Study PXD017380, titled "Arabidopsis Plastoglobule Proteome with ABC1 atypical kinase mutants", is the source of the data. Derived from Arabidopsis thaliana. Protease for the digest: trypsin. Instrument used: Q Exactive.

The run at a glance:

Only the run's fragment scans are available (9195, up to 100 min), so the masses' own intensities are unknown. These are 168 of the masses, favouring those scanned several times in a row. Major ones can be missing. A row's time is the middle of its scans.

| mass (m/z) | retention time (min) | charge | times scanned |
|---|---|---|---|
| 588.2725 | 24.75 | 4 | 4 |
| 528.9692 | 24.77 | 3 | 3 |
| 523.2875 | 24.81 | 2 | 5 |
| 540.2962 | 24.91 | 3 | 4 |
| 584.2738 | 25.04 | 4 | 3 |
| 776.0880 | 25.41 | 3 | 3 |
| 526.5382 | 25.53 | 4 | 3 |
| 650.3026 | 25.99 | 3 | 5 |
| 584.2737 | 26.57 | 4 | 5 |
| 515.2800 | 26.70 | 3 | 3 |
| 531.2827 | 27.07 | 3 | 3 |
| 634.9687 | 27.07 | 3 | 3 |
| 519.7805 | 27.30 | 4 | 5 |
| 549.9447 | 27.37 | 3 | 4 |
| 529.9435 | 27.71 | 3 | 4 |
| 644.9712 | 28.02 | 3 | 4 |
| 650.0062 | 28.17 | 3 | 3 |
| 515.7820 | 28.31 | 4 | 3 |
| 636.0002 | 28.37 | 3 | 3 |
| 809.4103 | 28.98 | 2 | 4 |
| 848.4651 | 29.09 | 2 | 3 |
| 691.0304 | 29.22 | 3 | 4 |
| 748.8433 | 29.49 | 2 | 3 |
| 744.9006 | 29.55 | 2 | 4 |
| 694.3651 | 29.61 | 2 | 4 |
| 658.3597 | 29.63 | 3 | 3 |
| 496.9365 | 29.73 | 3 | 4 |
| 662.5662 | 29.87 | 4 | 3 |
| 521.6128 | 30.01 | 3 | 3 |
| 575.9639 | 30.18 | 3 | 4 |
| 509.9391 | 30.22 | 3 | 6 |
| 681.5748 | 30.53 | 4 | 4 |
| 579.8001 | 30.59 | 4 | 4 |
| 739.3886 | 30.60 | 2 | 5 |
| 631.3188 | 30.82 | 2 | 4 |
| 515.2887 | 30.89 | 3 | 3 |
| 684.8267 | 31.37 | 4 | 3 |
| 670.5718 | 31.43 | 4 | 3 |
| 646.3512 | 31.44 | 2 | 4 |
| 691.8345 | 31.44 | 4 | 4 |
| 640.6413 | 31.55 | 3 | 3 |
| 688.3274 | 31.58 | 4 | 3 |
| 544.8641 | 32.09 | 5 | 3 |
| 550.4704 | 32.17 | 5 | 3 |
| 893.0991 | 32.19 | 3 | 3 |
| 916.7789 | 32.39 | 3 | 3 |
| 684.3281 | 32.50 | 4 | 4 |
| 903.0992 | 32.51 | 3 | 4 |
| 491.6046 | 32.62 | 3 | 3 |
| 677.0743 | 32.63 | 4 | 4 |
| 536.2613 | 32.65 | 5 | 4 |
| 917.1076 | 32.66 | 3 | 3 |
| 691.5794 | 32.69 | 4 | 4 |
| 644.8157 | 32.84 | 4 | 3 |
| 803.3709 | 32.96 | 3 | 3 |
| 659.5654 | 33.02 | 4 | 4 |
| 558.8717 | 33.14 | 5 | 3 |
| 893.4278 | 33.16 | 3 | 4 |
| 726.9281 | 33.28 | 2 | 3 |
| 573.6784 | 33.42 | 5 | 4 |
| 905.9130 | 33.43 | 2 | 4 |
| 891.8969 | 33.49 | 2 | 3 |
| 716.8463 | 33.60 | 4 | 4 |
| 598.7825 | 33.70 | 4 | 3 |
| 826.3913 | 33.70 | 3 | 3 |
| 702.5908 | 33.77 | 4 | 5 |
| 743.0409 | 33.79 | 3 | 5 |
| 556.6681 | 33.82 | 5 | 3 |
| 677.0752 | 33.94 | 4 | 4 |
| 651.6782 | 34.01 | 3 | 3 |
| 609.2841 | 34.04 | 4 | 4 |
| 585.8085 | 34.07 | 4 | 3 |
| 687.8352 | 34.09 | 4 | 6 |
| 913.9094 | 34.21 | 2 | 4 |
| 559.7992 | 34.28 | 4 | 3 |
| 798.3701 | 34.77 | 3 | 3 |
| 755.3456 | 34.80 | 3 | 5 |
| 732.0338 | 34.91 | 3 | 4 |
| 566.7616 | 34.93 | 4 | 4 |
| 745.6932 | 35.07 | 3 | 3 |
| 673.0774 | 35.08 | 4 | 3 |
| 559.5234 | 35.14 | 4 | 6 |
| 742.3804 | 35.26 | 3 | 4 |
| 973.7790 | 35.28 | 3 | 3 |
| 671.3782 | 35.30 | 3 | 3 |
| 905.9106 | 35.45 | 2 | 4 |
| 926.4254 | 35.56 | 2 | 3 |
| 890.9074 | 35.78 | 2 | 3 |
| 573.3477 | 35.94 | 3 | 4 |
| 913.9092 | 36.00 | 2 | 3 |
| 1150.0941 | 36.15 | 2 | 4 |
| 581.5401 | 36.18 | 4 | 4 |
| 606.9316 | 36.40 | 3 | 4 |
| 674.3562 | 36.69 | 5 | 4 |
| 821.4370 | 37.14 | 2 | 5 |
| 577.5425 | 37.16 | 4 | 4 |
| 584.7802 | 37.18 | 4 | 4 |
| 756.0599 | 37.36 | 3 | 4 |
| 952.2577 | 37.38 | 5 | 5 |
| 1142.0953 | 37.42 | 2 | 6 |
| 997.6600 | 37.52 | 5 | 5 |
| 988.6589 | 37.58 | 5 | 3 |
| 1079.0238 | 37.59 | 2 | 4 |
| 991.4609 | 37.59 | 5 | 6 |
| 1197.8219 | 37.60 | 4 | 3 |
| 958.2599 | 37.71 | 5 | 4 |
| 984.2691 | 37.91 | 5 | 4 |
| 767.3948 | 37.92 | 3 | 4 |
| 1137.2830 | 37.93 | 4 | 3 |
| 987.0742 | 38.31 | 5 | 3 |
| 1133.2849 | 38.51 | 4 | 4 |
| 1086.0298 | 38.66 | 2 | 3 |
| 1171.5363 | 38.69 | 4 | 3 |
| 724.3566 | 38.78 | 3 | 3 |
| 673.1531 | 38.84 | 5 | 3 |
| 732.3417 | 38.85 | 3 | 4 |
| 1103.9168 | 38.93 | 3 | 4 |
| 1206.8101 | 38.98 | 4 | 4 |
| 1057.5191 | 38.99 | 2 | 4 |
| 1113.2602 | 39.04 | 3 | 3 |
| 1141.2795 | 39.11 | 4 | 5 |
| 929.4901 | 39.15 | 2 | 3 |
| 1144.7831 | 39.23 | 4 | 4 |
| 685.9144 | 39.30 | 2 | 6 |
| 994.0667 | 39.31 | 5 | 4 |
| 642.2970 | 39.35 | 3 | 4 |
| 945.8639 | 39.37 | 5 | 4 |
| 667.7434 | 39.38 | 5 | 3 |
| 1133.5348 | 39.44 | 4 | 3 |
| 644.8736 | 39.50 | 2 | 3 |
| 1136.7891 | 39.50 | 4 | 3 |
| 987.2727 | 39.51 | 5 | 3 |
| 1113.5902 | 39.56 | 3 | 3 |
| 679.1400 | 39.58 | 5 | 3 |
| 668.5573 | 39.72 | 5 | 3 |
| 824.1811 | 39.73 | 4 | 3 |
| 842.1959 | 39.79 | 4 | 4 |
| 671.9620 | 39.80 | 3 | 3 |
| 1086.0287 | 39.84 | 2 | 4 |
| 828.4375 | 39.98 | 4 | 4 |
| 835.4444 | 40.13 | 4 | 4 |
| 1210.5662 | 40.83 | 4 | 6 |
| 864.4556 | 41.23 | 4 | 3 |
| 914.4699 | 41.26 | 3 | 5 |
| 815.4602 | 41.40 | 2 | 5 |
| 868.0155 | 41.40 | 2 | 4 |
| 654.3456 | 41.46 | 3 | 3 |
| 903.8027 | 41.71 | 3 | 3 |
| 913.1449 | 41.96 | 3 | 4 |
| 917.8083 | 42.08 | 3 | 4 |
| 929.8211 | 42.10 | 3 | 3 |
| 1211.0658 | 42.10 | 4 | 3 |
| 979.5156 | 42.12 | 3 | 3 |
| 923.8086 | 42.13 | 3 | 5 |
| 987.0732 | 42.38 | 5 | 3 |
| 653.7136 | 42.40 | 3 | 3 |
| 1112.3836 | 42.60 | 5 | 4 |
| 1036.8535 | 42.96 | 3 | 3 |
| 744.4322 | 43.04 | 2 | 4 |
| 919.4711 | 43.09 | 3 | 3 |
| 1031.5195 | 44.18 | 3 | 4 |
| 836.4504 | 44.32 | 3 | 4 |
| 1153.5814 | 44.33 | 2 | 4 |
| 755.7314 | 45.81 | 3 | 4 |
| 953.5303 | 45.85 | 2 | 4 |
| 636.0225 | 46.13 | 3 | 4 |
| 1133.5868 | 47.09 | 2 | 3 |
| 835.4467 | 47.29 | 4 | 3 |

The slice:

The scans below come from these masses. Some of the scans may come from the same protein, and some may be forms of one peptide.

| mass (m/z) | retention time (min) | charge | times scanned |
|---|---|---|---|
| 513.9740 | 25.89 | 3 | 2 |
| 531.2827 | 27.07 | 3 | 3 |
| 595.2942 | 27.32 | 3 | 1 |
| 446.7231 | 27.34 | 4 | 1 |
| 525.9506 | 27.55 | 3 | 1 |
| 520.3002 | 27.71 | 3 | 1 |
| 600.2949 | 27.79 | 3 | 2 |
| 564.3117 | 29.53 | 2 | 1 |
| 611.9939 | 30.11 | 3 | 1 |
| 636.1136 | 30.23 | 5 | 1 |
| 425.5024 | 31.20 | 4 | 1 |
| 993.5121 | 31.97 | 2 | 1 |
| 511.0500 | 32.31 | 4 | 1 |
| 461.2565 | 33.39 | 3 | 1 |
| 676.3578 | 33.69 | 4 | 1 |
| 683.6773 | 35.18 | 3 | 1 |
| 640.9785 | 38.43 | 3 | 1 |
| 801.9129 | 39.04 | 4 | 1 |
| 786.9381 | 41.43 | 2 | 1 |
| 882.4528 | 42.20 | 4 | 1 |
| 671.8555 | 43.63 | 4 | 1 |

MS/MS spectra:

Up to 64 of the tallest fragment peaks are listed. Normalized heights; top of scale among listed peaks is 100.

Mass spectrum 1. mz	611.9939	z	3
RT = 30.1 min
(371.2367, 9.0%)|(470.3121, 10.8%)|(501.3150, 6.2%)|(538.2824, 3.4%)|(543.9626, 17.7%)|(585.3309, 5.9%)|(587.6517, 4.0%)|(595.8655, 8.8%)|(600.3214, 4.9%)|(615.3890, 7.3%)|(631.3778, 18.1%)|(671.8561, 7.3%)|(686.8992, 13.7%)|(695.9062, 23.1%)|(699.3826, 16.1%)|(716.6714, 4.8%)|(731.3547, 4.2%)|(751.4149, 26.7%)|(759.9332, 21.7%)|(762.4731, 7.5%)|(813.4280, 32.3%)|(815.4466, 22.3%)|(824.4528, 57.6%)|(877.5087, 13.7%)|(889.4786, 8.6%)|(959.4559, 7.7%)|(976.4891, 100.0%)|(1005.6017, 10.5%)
First choice: GEEQEAGKKDFIEILK (confident)
Peak annotations: 824.4528 = y(14)^2, 751.4149 = y(13)-NH3^2, 695.9062 = y(12)^2, 815.4466 = y(14)-H2O^2, 759.9332 = y(13)^2, 631.3778 = y(11)^2, 877.5087 = y(7), 686.8992 = y(12)-H2O^2, 1005.6017 = y(8), 595.8655 = y(10)^2, 762.4731 = y(6), 731.3547 = b(13)^2

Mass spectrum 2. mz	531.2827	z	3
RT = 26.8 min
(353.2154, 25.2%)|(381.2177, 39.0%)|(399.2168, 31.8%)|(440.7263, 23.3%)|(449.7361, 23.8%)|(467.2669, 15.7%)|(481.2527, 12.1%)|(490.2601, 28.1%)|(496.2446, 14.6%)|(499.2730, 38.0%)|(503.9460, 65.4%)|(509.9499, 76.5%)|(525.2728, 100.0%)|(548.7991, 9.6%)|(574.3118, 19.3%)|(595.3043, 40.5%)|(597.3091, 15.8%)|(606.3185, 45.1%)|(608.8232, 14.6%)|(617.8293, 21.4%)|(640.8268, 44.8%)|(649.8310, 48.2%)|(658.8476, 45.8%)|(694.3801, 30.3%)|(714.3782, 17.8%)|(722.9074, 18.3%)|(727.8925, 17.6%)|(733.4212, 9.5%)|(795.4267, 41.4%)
First choice: M(+15.99)KDRLHTVVDSFK (confident)
Peak annotations: 525.2728 = p-H2O^3, 509.9499 = p-CH4SO^3, 649.8310 = b(11)^2, 658.8476 = y(11)^2, 606.3185 = b(10)^2, 640.8268 = b(11)-H2O^2, 795.4267 = y(7), 595.3043 = y(5), 381.2177 = y(3), 499.2730 = b(8)^2, 399.2168 = b(6)^2, 694.3801 = y(6), 490.2601 = b(8)-H2O^2, 449.7361 = b(7)^2, 440.7263 = b(7)-H2O^2, 722.9074 = y(12)^2, 714.3782 = y(12)-NH3^2, 597.3091 = b(10)-H2O^2, 496.2446 = y(4), 548.7991 = b(9)^2

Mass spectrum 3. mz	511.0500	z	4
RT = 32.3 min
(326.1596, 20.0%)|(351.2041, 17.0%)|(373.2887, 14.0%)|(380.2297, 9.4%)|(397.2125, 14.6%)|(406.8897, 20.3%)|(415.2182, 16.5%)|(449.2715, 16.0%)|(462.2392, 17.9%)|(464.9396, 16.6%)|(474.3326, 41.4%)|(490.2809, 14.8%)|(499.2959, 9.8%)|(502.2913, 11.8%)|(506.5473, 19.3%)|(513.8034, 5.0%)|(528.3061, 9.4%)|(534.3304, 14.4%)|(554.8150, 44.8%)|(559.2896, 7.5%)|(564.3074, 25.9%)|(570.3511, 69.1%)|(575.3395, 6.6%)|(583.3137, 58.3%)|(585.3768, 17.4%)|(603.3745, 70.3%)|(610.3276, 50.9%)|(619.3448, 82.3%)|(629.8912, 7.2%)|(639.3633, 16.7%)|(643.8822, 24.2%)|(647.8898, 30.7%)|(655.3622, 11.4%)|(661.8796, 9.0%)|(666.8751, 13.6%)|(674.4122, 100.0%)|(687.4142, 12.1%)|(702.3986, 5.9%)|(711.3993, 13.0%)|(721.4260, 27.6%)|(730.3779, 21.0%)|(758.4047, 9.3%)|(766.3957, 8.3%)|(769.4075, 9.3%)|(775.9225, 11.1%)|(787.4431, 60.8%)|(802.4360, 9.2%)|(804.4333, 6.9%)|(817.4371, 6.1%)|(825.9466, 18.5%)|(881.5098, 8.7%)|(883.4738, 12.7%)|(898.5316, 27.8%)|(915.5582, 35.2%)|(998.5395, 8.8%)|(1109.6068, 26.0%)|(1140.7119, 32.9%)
First choice: QTIKEFGPPKQIAETLIK (confident)
Peak annotations: 674.4122 = y(6), 619.3448 = b(11)-NH3^2, 603.3745 = y(5), 583.3137 = b(5)-NH3, 554.8150 = b(10)-H2O^2, 474.3326 = y(4), 915.5582 = y(8), 1140.7119 = y(10), 647.8898 = y(12)^2, 898.5316 = y(8)-NH3, 721.4260 = y(13)^2, 1109.6068 = b(10)-NH3, 730.3779 = b(6)-NH3, 506.5473 = p-H2O^4, 825.9466 = b(15)-H2O^2, 462.2392 = internal KEFG, 449.2715 = y(8)-H2O^2, 373.2887 = y(3), 711.3993 = b(13)-NH3^2, 883.4738 = b(8)-H2O, 775.9225 = b(14)-NH3^2, 380.2297 = internal GPPK, 998.5395 = b(9), 804.4333 = b(7)

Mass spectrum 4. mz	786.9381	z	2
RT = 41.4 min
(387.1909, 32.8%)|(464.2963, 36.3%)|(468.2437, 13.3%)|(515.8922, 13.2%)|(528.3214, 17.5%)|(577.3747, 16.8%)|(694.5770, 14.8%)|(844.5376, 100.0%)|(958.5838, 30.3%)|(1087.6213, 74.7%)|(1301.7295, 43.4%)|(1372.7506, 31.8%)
First choice: SLADVENPGLIFLGK (confident)
Peak annotations: 844.5376 = y(8), 1087.6213 = y(10), 1301.7295 = y(12), 464.2963 = y(4), 387.1909 = b(4), 1372.7506 = y(13), 958.5838 = y(9), 528.3214 = internal PGLIF, 577.3747 = y(5), 468.2437 = b(5)-H2O

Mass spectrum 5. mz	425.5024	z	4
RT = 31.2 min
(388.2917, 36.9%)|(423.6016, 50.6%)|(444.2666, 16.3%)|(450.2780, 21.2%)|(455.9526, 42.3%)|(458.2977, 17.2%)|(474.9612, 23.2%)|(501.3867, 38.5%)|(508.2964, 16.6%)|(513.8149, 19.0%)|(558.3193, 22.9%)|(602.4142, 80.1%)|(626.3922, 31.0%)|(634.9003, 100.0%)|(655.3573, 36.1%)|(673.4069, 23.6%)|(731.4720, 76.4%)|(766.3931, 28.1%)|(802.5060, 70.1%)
First choice: EFGPPKQIAETLIKK (confident)
Peak annotations: 634.9003 = y(11)^2, 602.4142 = y(5), 731.4720 = y(6), 802.5060 = y(7), 423.6016 = y(11)^3, 455.9526 = y(12)^3, 388.2917 = y(3), 626.3922 = y(11)-NH3^2, 766.3931 = b(7)-H2O, 474.9612 = y(13)^3, 513.8149 = y(9)-NH3^2, 458.2977 = y(8)^2

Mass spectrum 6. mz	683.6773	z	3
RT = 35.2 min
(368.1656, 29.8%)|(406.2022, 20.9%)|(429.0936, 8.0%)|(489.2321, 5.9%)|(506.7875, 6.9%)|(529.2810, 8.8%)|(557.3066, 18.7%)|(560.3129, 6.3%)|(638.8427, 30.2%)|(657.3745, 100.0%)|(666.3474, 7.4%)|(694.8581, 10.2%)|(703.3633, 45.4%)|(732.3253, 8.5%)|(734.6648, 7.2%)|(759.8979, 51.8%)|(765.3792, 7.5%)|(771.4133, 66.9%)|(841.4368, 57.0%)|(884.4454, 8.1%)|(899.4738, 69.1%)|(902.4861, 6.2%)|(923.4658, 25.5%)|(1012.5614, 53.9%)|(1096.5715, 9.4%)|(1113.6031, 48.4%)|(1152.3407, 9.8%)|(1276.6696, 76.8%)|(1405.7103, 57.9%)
First choice: GFYYIEYTLQNPGEARK (confident)
Peak annotations: 657.3745 = y(6), 1276.6696 = y(11), 899.4738 = y(8), 771.4133 = y(7), 1405.7103 = y(12), 841.4368 = y(14)^2, 1012.5614 = y(9), 759.8979 = y(13)^2, 1113.6031 = y(10), 703.3633 = y(12)^2, 638.8427 = y(11)^2, 368.1656 = b(3), 406.2022 = internal YIE, 557.3066 = y(10)^2, 1096.5715 = y(10)-NH3, 506.7875 = y(9)^2, 560.3129 = y(5)

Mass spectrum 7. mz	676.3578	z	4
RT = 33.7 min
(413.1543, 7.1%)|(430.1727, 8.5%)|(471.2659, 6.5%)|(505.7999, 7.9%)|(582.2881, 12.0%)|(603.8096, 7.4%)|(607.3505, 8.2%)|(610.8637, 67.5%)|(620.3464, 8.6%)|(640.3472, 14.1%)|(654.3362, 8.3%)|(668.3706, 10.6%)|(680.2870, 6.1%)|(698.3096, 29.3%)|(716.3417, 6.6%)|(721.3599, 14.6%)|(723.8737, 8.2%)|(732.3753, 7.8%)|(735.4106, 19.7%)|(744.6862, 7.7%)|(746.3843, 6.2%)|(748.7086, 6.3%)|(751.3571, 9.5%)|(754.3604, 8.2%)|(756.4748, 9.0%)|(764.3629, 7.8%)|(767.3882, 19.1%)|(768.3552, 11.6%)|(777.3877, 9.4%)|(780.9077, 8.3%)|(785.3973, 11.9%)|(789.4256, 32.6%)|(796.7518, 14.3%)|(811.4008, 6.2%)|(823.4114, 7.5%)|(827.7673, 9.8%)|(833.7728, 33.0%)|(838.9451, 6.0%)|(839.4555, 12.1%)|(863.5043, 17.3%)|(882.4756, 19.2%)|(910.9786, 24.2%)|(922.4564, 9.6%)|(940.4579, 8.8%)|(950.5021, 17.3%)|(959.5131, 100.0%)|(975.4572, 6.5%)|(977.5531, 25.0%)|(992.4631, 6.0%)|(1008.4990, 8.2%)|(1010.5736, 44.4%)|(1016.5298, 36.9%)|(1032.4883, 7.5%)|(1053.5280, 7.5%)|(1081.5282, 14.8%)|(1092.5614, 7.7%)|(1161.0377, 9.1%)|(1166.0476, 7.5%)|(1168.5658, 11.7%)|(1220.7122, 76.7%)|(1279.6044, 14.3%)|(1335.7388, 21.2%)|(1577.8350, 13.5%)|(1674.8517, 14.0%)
First choice: WQDIKNPGSVNQDPIFKQYSLPK (confident)
Peak annotations: 959.5131 = y(17)^2, 1220.7122 = y(10), 610.8637 = y(10)^2, 1010.5736 = y(8), 1016.5298 = y(18)^2, 789.4256 = y(13)^2, 910.9786 = y(16)^2, 1335.7388 = y(11), 735.4106 = y(6), 882.4756 = y(15)^2, 767.3882 = b(6)-H2O, 863.5043 = y(7), 950.5021 = y(17)-H2O^2, 796.7518 = y(21)^3, 1674.8517 = b(15)-H2O, 1577.8350 = y(13), 839.4555 = y(22)^3, 785.3973 = b(6), 668.3706 = y(11)^2, 922.4564 = b(8)-NH3, 430.1727 = b(3), 780.9077 = y(13)-NH3^2, 654.3362 = b(5)-NH3, 607.3505 = y(5), 1008.4990 = b(9)-H2O, 505.7999 = y(8)^2, 413.1543 = b(3)-NH3, 838.9451 = y(14)^2

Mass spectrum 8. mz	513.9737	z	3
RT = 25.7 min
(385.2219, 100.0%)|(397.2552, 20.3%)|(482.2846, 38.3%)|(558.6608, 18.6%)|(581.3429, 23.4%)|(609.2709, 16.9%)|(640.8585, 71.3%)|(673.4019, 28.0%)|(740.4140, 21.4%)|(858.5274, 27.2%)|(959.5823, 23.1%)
First choice: RLDPVTGKIYHIK (likely); or RLDPVTGKIYHLK (unlikely)
Peak annotations, assuming the first: 385.2219 = b(3), 640.8585 = b(11)^2, 482.2846 = b(9)-NH3^2, 673.4019 = y(5), 858.5274 = y(7), 581.3429 = b(5), 959.5823 = y(8), 397.2552 = y(3)

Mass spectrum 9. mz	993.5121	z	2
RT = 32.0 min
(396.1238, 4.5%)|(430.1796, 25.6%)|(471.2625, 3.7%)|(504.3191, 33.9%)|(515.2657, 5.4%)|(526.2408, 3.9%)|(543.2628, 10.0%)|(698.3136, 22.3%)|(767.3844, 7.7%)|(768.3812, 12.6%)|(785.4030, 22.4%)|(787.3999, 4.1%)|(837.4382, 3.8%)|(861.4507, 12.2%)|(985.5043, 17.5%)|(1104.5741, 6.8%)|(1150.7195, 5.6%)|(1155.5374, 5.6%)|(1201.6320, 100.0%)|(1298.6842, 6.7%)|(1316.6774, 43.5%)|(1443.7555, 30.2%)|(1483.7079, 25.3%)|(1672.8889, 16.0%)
Against scan 7, this peptide measures about 716.39 Da lighter. Shared peaks include that scan's b(3) and b(6). Shifted by that mass: that scan's y(10) to 504.3191 (y(4) here), y(13) to 861.4507 (y(7) here).
First choice: WQDIKNPGSVNQDPIFK (probable)
Peak annotations: 1201.6320 = y(11), 504.3191 = y(4), 1443.7555 = y(13), 430.1796 = b(3), 785.4030 = b(6), 768.3812 = b(6)-NH3, 861.4507 = y(7), 543.2628 = b(4), 767.3844 = b(6)-H2O, 1104.5741 = y(10), 515.2657 = y(9)-H2O^2, 526.2408 = b(4)-NH3, 471.2625 = internal DIKN

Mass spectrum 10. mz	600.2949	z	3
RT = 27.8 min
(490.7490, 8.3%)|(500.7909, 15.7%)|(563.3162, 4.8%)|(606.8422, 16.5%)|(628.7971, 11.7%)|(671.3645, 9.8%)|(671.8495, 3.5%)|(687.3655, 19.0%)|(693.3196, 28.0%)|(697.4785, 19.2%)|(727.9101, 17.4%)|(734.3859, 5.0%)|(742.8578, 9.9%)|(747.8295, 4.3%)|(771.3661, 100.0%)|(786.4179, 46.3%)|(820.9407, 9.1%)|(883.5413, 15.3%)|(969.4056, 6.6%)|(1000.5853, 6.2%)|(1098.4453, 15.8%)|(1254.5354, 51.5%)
First choice: EKGVEFEYREEDLR (probable)
Peak annotations: 771.3661 = y(12)^2, 693.3196 = y(10)^2, 628.7971 = y(9)^2, 742.8578 = y(11)^2, 490.7490 = y(7)^2, 747.8295 = b(12)-NH3^2

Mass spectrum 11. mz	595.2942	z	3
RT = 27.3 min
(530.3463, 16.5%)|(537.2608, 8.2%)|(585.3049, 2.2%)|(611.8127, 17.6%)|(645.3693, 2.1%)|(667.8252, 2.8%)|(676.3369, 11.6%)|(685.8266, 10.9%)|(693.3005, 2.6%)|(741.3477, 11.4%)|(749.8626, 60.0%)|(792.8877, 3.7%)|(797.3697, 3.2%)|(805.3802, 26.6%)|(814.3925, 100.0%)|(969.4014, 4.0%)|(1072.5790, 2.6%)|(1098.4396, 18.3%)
First choice: GVEFEYREEDLRNK (probable)
Peak annotations: 814.3925 = y(12)^2, 749.8626 = y(11)^2, 805.3802 = y(12)-H2O^2, 611.8127 = y(9)^2, 530.3463 = y(4), 676.3369 = y(10)^2, 741.3477 = y(11)-NH3^2, 667.8252 = y(10)-NH3^2, 645.3693 = y(5)

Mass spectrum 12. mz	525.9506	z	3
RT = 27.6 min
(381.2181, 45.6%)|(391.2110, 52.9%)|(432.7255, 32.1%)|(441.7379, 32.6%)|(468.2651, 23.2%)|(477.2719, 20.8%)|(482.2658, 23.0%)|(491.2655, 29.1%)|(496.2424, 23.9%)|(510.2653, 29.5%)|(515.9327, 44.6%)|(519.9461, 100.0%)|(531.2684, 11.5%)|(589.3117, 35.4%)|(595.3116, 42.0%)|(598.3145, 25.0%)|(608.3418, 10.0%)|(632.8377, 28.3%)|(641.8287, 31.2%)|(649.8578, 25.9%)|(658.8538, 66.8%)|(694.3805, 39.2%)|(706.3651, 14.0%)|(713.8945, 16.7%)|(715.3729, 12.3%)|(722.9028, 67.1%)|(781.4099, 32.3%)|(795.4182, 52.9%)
Compared with scan 2, the neutral mass is about 16.00 Da lighter. The peaks in common include that scan's y(3), y(4), y(5), y(6), y(7), y(11)^2 and y(12)^2. Moved by the same mass, divided by the ion's charge: that scan's b(6)^2 to 391.2110, b(7)^2 to 441.7379, b(8)^2 to 491.2655, b(10)^2 to 598.3145, b(11)^2 to 641.8287.
First choice: MKDRLHTVVDSFK (confident)
Peak annotations: 519.9461 = p-H2O^3, 722.9028 = y(12)^2, 658.8538 = y(11)^2, 391.2110 = b(6)^2, 795.4182 = y(7), 381.2181 = y(3), 595.3116 = y(5), 694.3805 = y(6), 589.3117 = b(10)-H2O^2, 441.7379 = b(7)^2, 781.4099 = b(6), 432.7255 = b(7)-H2O^2, 641.8287 = b(11)^2, 491.2655 = b(8)^2, 632.8377 = b(11)-H2O^2, 649.8578 = y(11)-H2O^2, 598.3145 = b(10)^2, 496.2424 = y(4), 482.2658 = b(8)-H2O^2, 713.8945 = y(12)-H2O^2, 706.3651 = b(12)-H2O^2, 715.3729 = b(12)^2, 531.2684 = b(4)

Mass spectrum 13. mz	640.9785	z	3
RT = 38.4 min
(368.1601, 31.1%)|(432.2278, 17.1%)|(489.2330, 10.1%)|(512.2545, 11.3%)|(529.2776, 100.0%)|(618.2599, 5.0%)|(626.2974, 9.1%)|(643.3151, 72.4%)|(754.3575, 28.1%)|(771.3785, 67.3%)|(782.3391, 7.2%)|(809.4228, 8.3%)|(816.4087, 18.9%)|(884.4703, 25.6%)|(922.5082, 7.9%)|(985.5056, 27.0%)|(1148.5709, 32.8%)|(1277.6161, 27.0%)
Compared with scan 6, this peptide measures about 128.10 Da lighter. The peaks in common include scan 6's b(3). Shifted by that mass: that scan's y(5) to 432.2278 (y(4) here), y(6) to 529.2776 (y(5) here), y(7) to 643.3151 (y(6) here), y(8) to 771.3785 (y(7) here), y(9) to 884.4703 (y(8) here).
First choice: GFYYIEYTLQNPGEAR (confident)
Peak annotations: 529.2776 = y(5), 643.3151 = y(6), 771.3785 = y(7), 1148.5709 = y(10), 368.1601 = b(3), 754.3575 = y(7)-NH3, 985.5056 = y(9), 1277.6161 = y(11), 884.4703 = y(8), 432.2278 = y(4), 512.2545 = y(5)-NH3, 626.2974 = b(5)-H2O

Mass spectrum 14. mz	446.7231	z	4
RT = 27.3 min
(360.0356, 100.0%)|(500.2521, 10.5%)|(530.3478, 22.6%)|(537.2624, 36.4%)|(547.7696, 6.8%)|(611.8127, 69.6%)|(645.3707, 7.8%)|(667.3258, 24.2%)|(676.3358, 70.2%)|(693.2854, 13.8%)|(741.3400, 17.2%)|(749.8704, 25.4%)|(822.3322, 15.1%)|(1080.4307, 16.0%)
The same neutral mass as scan 11, in a different charge state and at about the same time. Recurring here: scan 11's y(4), y(5), y(9)^2, y(10)^2 and y(11)^2.
First choice: GVEFEYREEDLRNK (probable)
Peak annotations: 676.3358 = y(10)^2, 611.8127 = y(9)^2, 749.8704 = y(11)^2, 667.3258 = y(10)-H2O^2, 530.3478 = y(4), 500.2521 = y(11)^3, 645.3707 = y(5)

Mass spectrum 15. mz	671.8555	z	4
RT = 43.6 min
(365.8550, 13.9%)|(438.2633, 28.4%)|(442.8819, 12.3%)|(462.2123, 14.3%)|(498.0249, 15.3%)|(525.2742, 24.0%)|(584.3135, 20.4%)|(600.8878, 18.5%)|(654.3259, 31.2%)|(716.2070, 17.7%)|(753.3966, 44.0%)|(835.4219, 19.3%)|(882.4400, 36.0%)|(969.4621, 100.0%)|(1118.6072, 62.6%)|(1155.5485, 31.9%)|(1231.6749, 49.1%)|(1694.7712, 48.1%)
First choice: AGGIGEVMPAHILLGIWSEVESPGHK (probable)
Peak annotations: 969.4621 = y(9), 753.3966 = y(7), 882.4400 = y(8), 1155.5485 = y(10), 654.3259 = y(6), 525.2742 = y(5), 584.3135 = b(7)

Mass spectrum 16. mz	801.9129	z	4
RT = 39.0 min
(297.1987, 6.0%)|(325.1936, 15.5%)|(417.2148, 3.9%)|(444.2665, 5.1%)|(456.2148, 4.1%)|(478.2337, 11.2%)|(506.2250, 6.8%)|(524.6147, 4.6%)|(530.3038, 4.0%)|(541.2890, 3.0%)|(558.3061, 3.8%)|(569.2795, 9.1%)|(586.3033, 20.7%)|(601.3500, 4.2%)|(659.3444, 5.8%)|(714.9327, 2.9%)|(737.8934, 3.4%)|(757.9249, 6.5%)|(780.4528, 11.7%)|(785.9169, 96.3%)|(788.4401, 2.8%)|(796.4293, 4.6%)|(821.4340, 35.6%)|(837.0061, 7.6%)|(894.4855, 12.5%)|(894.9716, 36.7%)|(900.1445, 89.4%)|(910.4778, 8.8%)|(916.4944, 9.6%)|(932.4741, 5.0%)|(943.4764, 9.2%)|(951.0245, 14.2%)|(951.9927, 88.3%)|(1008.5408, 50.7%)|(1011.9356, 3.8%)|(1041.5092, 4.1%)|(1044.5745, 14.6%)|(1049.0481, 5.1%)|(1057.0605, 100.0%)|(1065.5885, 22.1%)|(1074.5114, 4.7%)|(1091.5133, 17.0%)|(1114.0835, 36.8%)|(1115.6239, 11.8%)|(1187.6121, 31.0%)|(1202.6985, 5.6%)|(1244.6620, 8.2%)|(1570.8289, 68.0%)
First choice: GEVGYPGGIFNPLNFAPTQEAKEKELANGR isolated at M+1 (confident)
Peak annotations: 1057.0605 = y(19)^2, 785.9169 = y(14)^2, 900.1445 = y(25)^3, 951.9927 = y(17)^2, 1570.8289 = y(14), 1008.5408 = y(18)^2, 1114.0835 = y(20)^2, 894.9716 = y(16)^2, 821.4340 = y(15)^2, 1187.6121 = y(21)^2, 586.3033 = internal PGGIFN, 1091.5133 = b(11), 1044.5745 = y(9), 1115.6239 = y(10), 478.2337 = a(5), 916.4944 = y(8), 943.4764 = y(17)-NH3^2, 1244.6620 = y(11), 506.2250 = b(5), 659.3444 = y(6), 530.3038 = y(5), 417.2148 = y(4), 558.3061 = y(10)^2

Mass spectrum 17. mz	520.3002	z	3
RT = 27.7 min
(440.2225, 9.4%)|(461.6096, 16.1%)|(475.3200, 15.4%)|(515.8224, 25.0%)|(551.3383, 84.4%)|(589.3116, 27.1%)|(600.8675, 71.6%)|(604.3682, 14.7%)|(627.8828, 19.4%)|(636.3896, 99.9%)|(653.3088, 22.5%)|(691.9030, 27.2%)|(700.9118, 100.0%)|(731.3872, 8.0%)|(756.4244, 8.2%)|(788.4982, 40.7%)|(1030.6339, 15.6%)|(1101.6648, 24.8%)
First choice: GTEAVANKLAELSKK (confident)
Peak annotations: 700.9118 = y(13)^2, 636.3896 = y(12)^2, 551.3383 = y(10)^2, 600.8675 = y(11)^2, 788.4982 = y(7), 691.9030 = y(13)-H2O^2, 515.8224 = y(9)^2, 1101.6648 = y(10), 627.8828 = y(12)-NH3^2, 1030.6339 = y(9), 475.3200 = y(4), 604.3682 = y(5), 440.2225 = b(5)-H2O

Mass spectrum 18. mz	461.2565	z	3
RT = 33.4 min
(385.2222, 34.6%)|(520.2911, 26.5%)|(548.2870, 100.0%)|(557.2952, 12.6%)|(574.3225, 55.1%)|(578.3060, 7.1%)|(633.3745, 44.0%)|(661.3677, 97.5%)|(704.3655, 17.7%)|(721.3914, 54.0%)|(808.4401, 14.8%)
First choice: IRDYLFNELAK (probable)
Peak annotations: 548.2870 = b(4), 661.3677 = b(5), 574.3225 = y(5), 721.3914 = y(6), 633.3745 = a(5), 385.2222 = b(3), 520.2911 = a(4), 704.3655 = y(6)-NH3, 808.4401 = b(6), 557.2952 = y(5)-NH3

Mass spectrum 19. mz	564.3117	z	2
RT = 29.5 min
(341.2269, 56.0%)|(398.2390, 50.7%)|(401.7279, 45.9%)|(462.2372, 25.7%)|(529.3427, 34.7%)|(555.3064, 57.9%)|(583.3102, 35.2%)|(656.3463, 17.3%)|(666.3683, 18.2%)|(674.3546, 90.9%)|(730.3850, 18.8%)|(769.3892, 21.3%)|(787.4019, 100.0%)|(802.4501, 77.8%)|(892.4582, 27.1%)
First choice: (-17.03)-QTIKEFGPPK (confident)
Peak annotations: 787.4019 = b(7), 674.3546 = y(6), 802.4501 = y(7), 555.3064 = p-H2O^2, 398.2390 = y(4), 401.7279 = y(7)^2, 583.3102 = b(5), 462.2372 = internal KEFG, 769.3892 = b(7)-H2O, 730.3850 = b(6), 656.3463 = y(6)-H2O

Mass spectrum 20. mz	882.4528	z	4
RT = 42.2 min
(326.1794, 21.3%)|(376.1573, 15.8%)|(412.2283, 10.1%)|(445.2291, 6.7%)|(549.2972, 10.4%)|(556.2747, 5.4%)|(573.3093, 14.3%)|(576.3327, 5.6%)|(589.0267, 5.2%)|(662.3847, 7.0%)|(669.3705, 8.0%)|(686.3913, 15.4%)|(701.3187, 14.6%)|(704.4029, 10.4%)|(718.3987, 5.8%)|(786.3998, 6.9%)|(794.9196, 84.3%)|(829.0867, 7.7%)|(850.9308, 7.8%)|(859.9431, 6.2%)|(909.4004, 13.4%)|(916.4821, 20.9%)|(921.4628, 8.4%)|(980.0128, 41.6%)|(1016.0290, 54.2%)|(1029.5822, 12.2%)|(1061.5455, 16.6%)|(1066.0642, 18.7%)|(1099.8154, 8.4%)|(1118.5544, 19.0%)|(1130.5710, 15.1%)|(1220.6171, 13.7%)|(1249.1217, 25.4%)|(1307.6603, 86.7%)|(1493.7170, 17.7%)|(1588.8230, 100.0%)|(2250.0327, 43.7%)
First choice: no peptide assigned

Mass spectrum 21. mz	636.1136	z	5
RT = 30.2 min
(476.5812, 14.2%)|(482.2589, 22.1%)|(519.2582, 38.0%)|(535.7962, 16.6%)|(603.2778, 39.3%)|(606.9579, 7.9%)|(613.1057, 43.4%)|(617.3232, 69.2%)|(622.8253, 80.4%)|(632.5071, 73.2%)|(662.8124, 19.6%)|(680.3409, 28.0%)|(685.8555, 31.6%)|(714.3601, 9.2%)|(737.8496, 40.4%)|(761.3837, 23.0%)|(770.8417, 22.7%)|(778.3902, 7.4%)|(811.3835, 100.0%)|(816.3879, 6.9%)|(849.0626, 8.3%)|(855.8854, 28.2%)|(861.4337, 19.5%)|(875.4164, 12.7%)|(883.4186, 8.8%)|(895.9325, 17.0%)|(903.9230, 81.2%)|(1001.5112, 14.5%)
First choice: DGRRPFELVYHGQFDDSRPSSNSPVTGR (probable)
Peak annotations: 811.3835 = y(15)^2, 903.9230 = y(17)^2, 622.8253 = y(12)^2, 632.5071 = p-H2O^5, 617.3232 = b(10)^2, 613.1057 = y(27)^5, 737.8496 = y(14)^2, 519.2582 = b(13)^3, 685.8555 = b(11)^2, 680.3409 = y(13)^2, 535.7962 = b(9)^2, 1001.5112 = y(10), 476.5812 = b(12)^3, 875.4164 = y(16)^2, 714.3601 = b(12)^2, 883.4186 = b(23)^3, 778.3902 = b(13)^2, 816.3879 = b(21)^3

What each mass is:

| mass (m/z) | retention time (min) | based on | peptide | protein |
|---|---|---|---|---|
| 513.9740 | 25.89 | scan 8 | RLDPVTGKIYHIK (I or L uncertain) | At5g35170 (or a close relative) |
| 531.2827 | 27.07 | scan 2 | M(+15.99)KDRLHTVVDSFK | PPL1 |
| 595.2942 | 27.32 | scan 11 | GVEFEYREEDLRNK | GSTU19 |
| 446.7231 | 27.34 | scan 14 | GVEFEYREEDLRNK | GSTU19 |
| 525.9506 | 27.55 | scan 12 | MKDRLHTVVDSFK | PPL1 |
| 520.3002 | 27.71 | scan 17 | GTEAVANKLAELSKK | At1g56190 |
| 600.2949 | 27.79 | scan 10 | EKGVEFEYREEDLR | GSTU19 |
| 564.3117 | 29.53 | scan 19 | (-17.03)-QTIKEFGPPK | PPL1 |
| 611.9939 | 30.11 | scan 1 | GEEQEAGKKDFIEILK | GSTU19 |
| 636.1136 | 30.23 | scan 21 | DGRRPFELVYHGQFDDSRPSSNSPVTGR | Thioredoxin domain-containing protein (A0A178WFY6) |
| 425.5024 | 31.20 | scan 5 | EFGPPKQIAETLIKK | PPL1 |
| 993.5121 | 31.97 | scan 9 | WQDIKNPGSVNQDPIFK | LHCA4 |
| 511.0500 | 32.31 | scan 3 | QTIKEFGPPKQIAETLIK | PPL1 |
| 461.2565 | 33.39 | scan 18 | IRDYLFNELAK | CLPR2 |
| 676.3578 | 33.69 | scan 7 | WQDIKNPGSVNQDPIFKQYSLPK | LHCA4 |
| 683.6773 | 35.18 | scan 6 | GFYYIEYTLQNPGEARK | PPD3 |
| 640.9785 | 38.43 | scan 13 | GFYYIEYTLQNPGEAR | PPD3 |
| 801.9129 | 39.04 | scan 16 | GEVGYPGGIFNPLNFAPTQEAKEKELANGR isolated at M+1 | LHCA4 |
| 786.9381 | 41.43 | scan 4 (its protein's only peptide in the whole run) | SLADVENPGLIFLGK | ETFB (rests on one peptide) |
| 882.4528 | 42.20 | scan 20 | unlabelled | - |
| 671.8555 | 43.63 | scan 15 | AGGIGEVMPAHILLGIWSEVESPGHK | CLPT2 |

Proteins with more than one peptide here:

- Scans 1, 10, 11 and 14: 3 peptides of Glutathione S-transferase U19 (GSTU19, Q9ZRW8). These scans cover residues 25-40 and 118-133 of its 219 residues.
- Scans 2, 3, 5, 12 and 19: 4 peptides of PsbP-like protein 1, chloroplastic (PPL1, P82538). These scans cover residues 131-149 and 215-227 of its 230 residues.
- Scans 6 and 13: 2 peptides of PsbP domain-containing protein 3, chloroplastic (PPD3, Q9S720). These scans cover residues 185-201 of its 247 residues.
- Scans 7, 9 and 16: 3 peptides of Chlorophyll a-b binding protein 4, chloroplastic (LHCA4, P27521). These scans cover residues 158-210 of its 251 residues.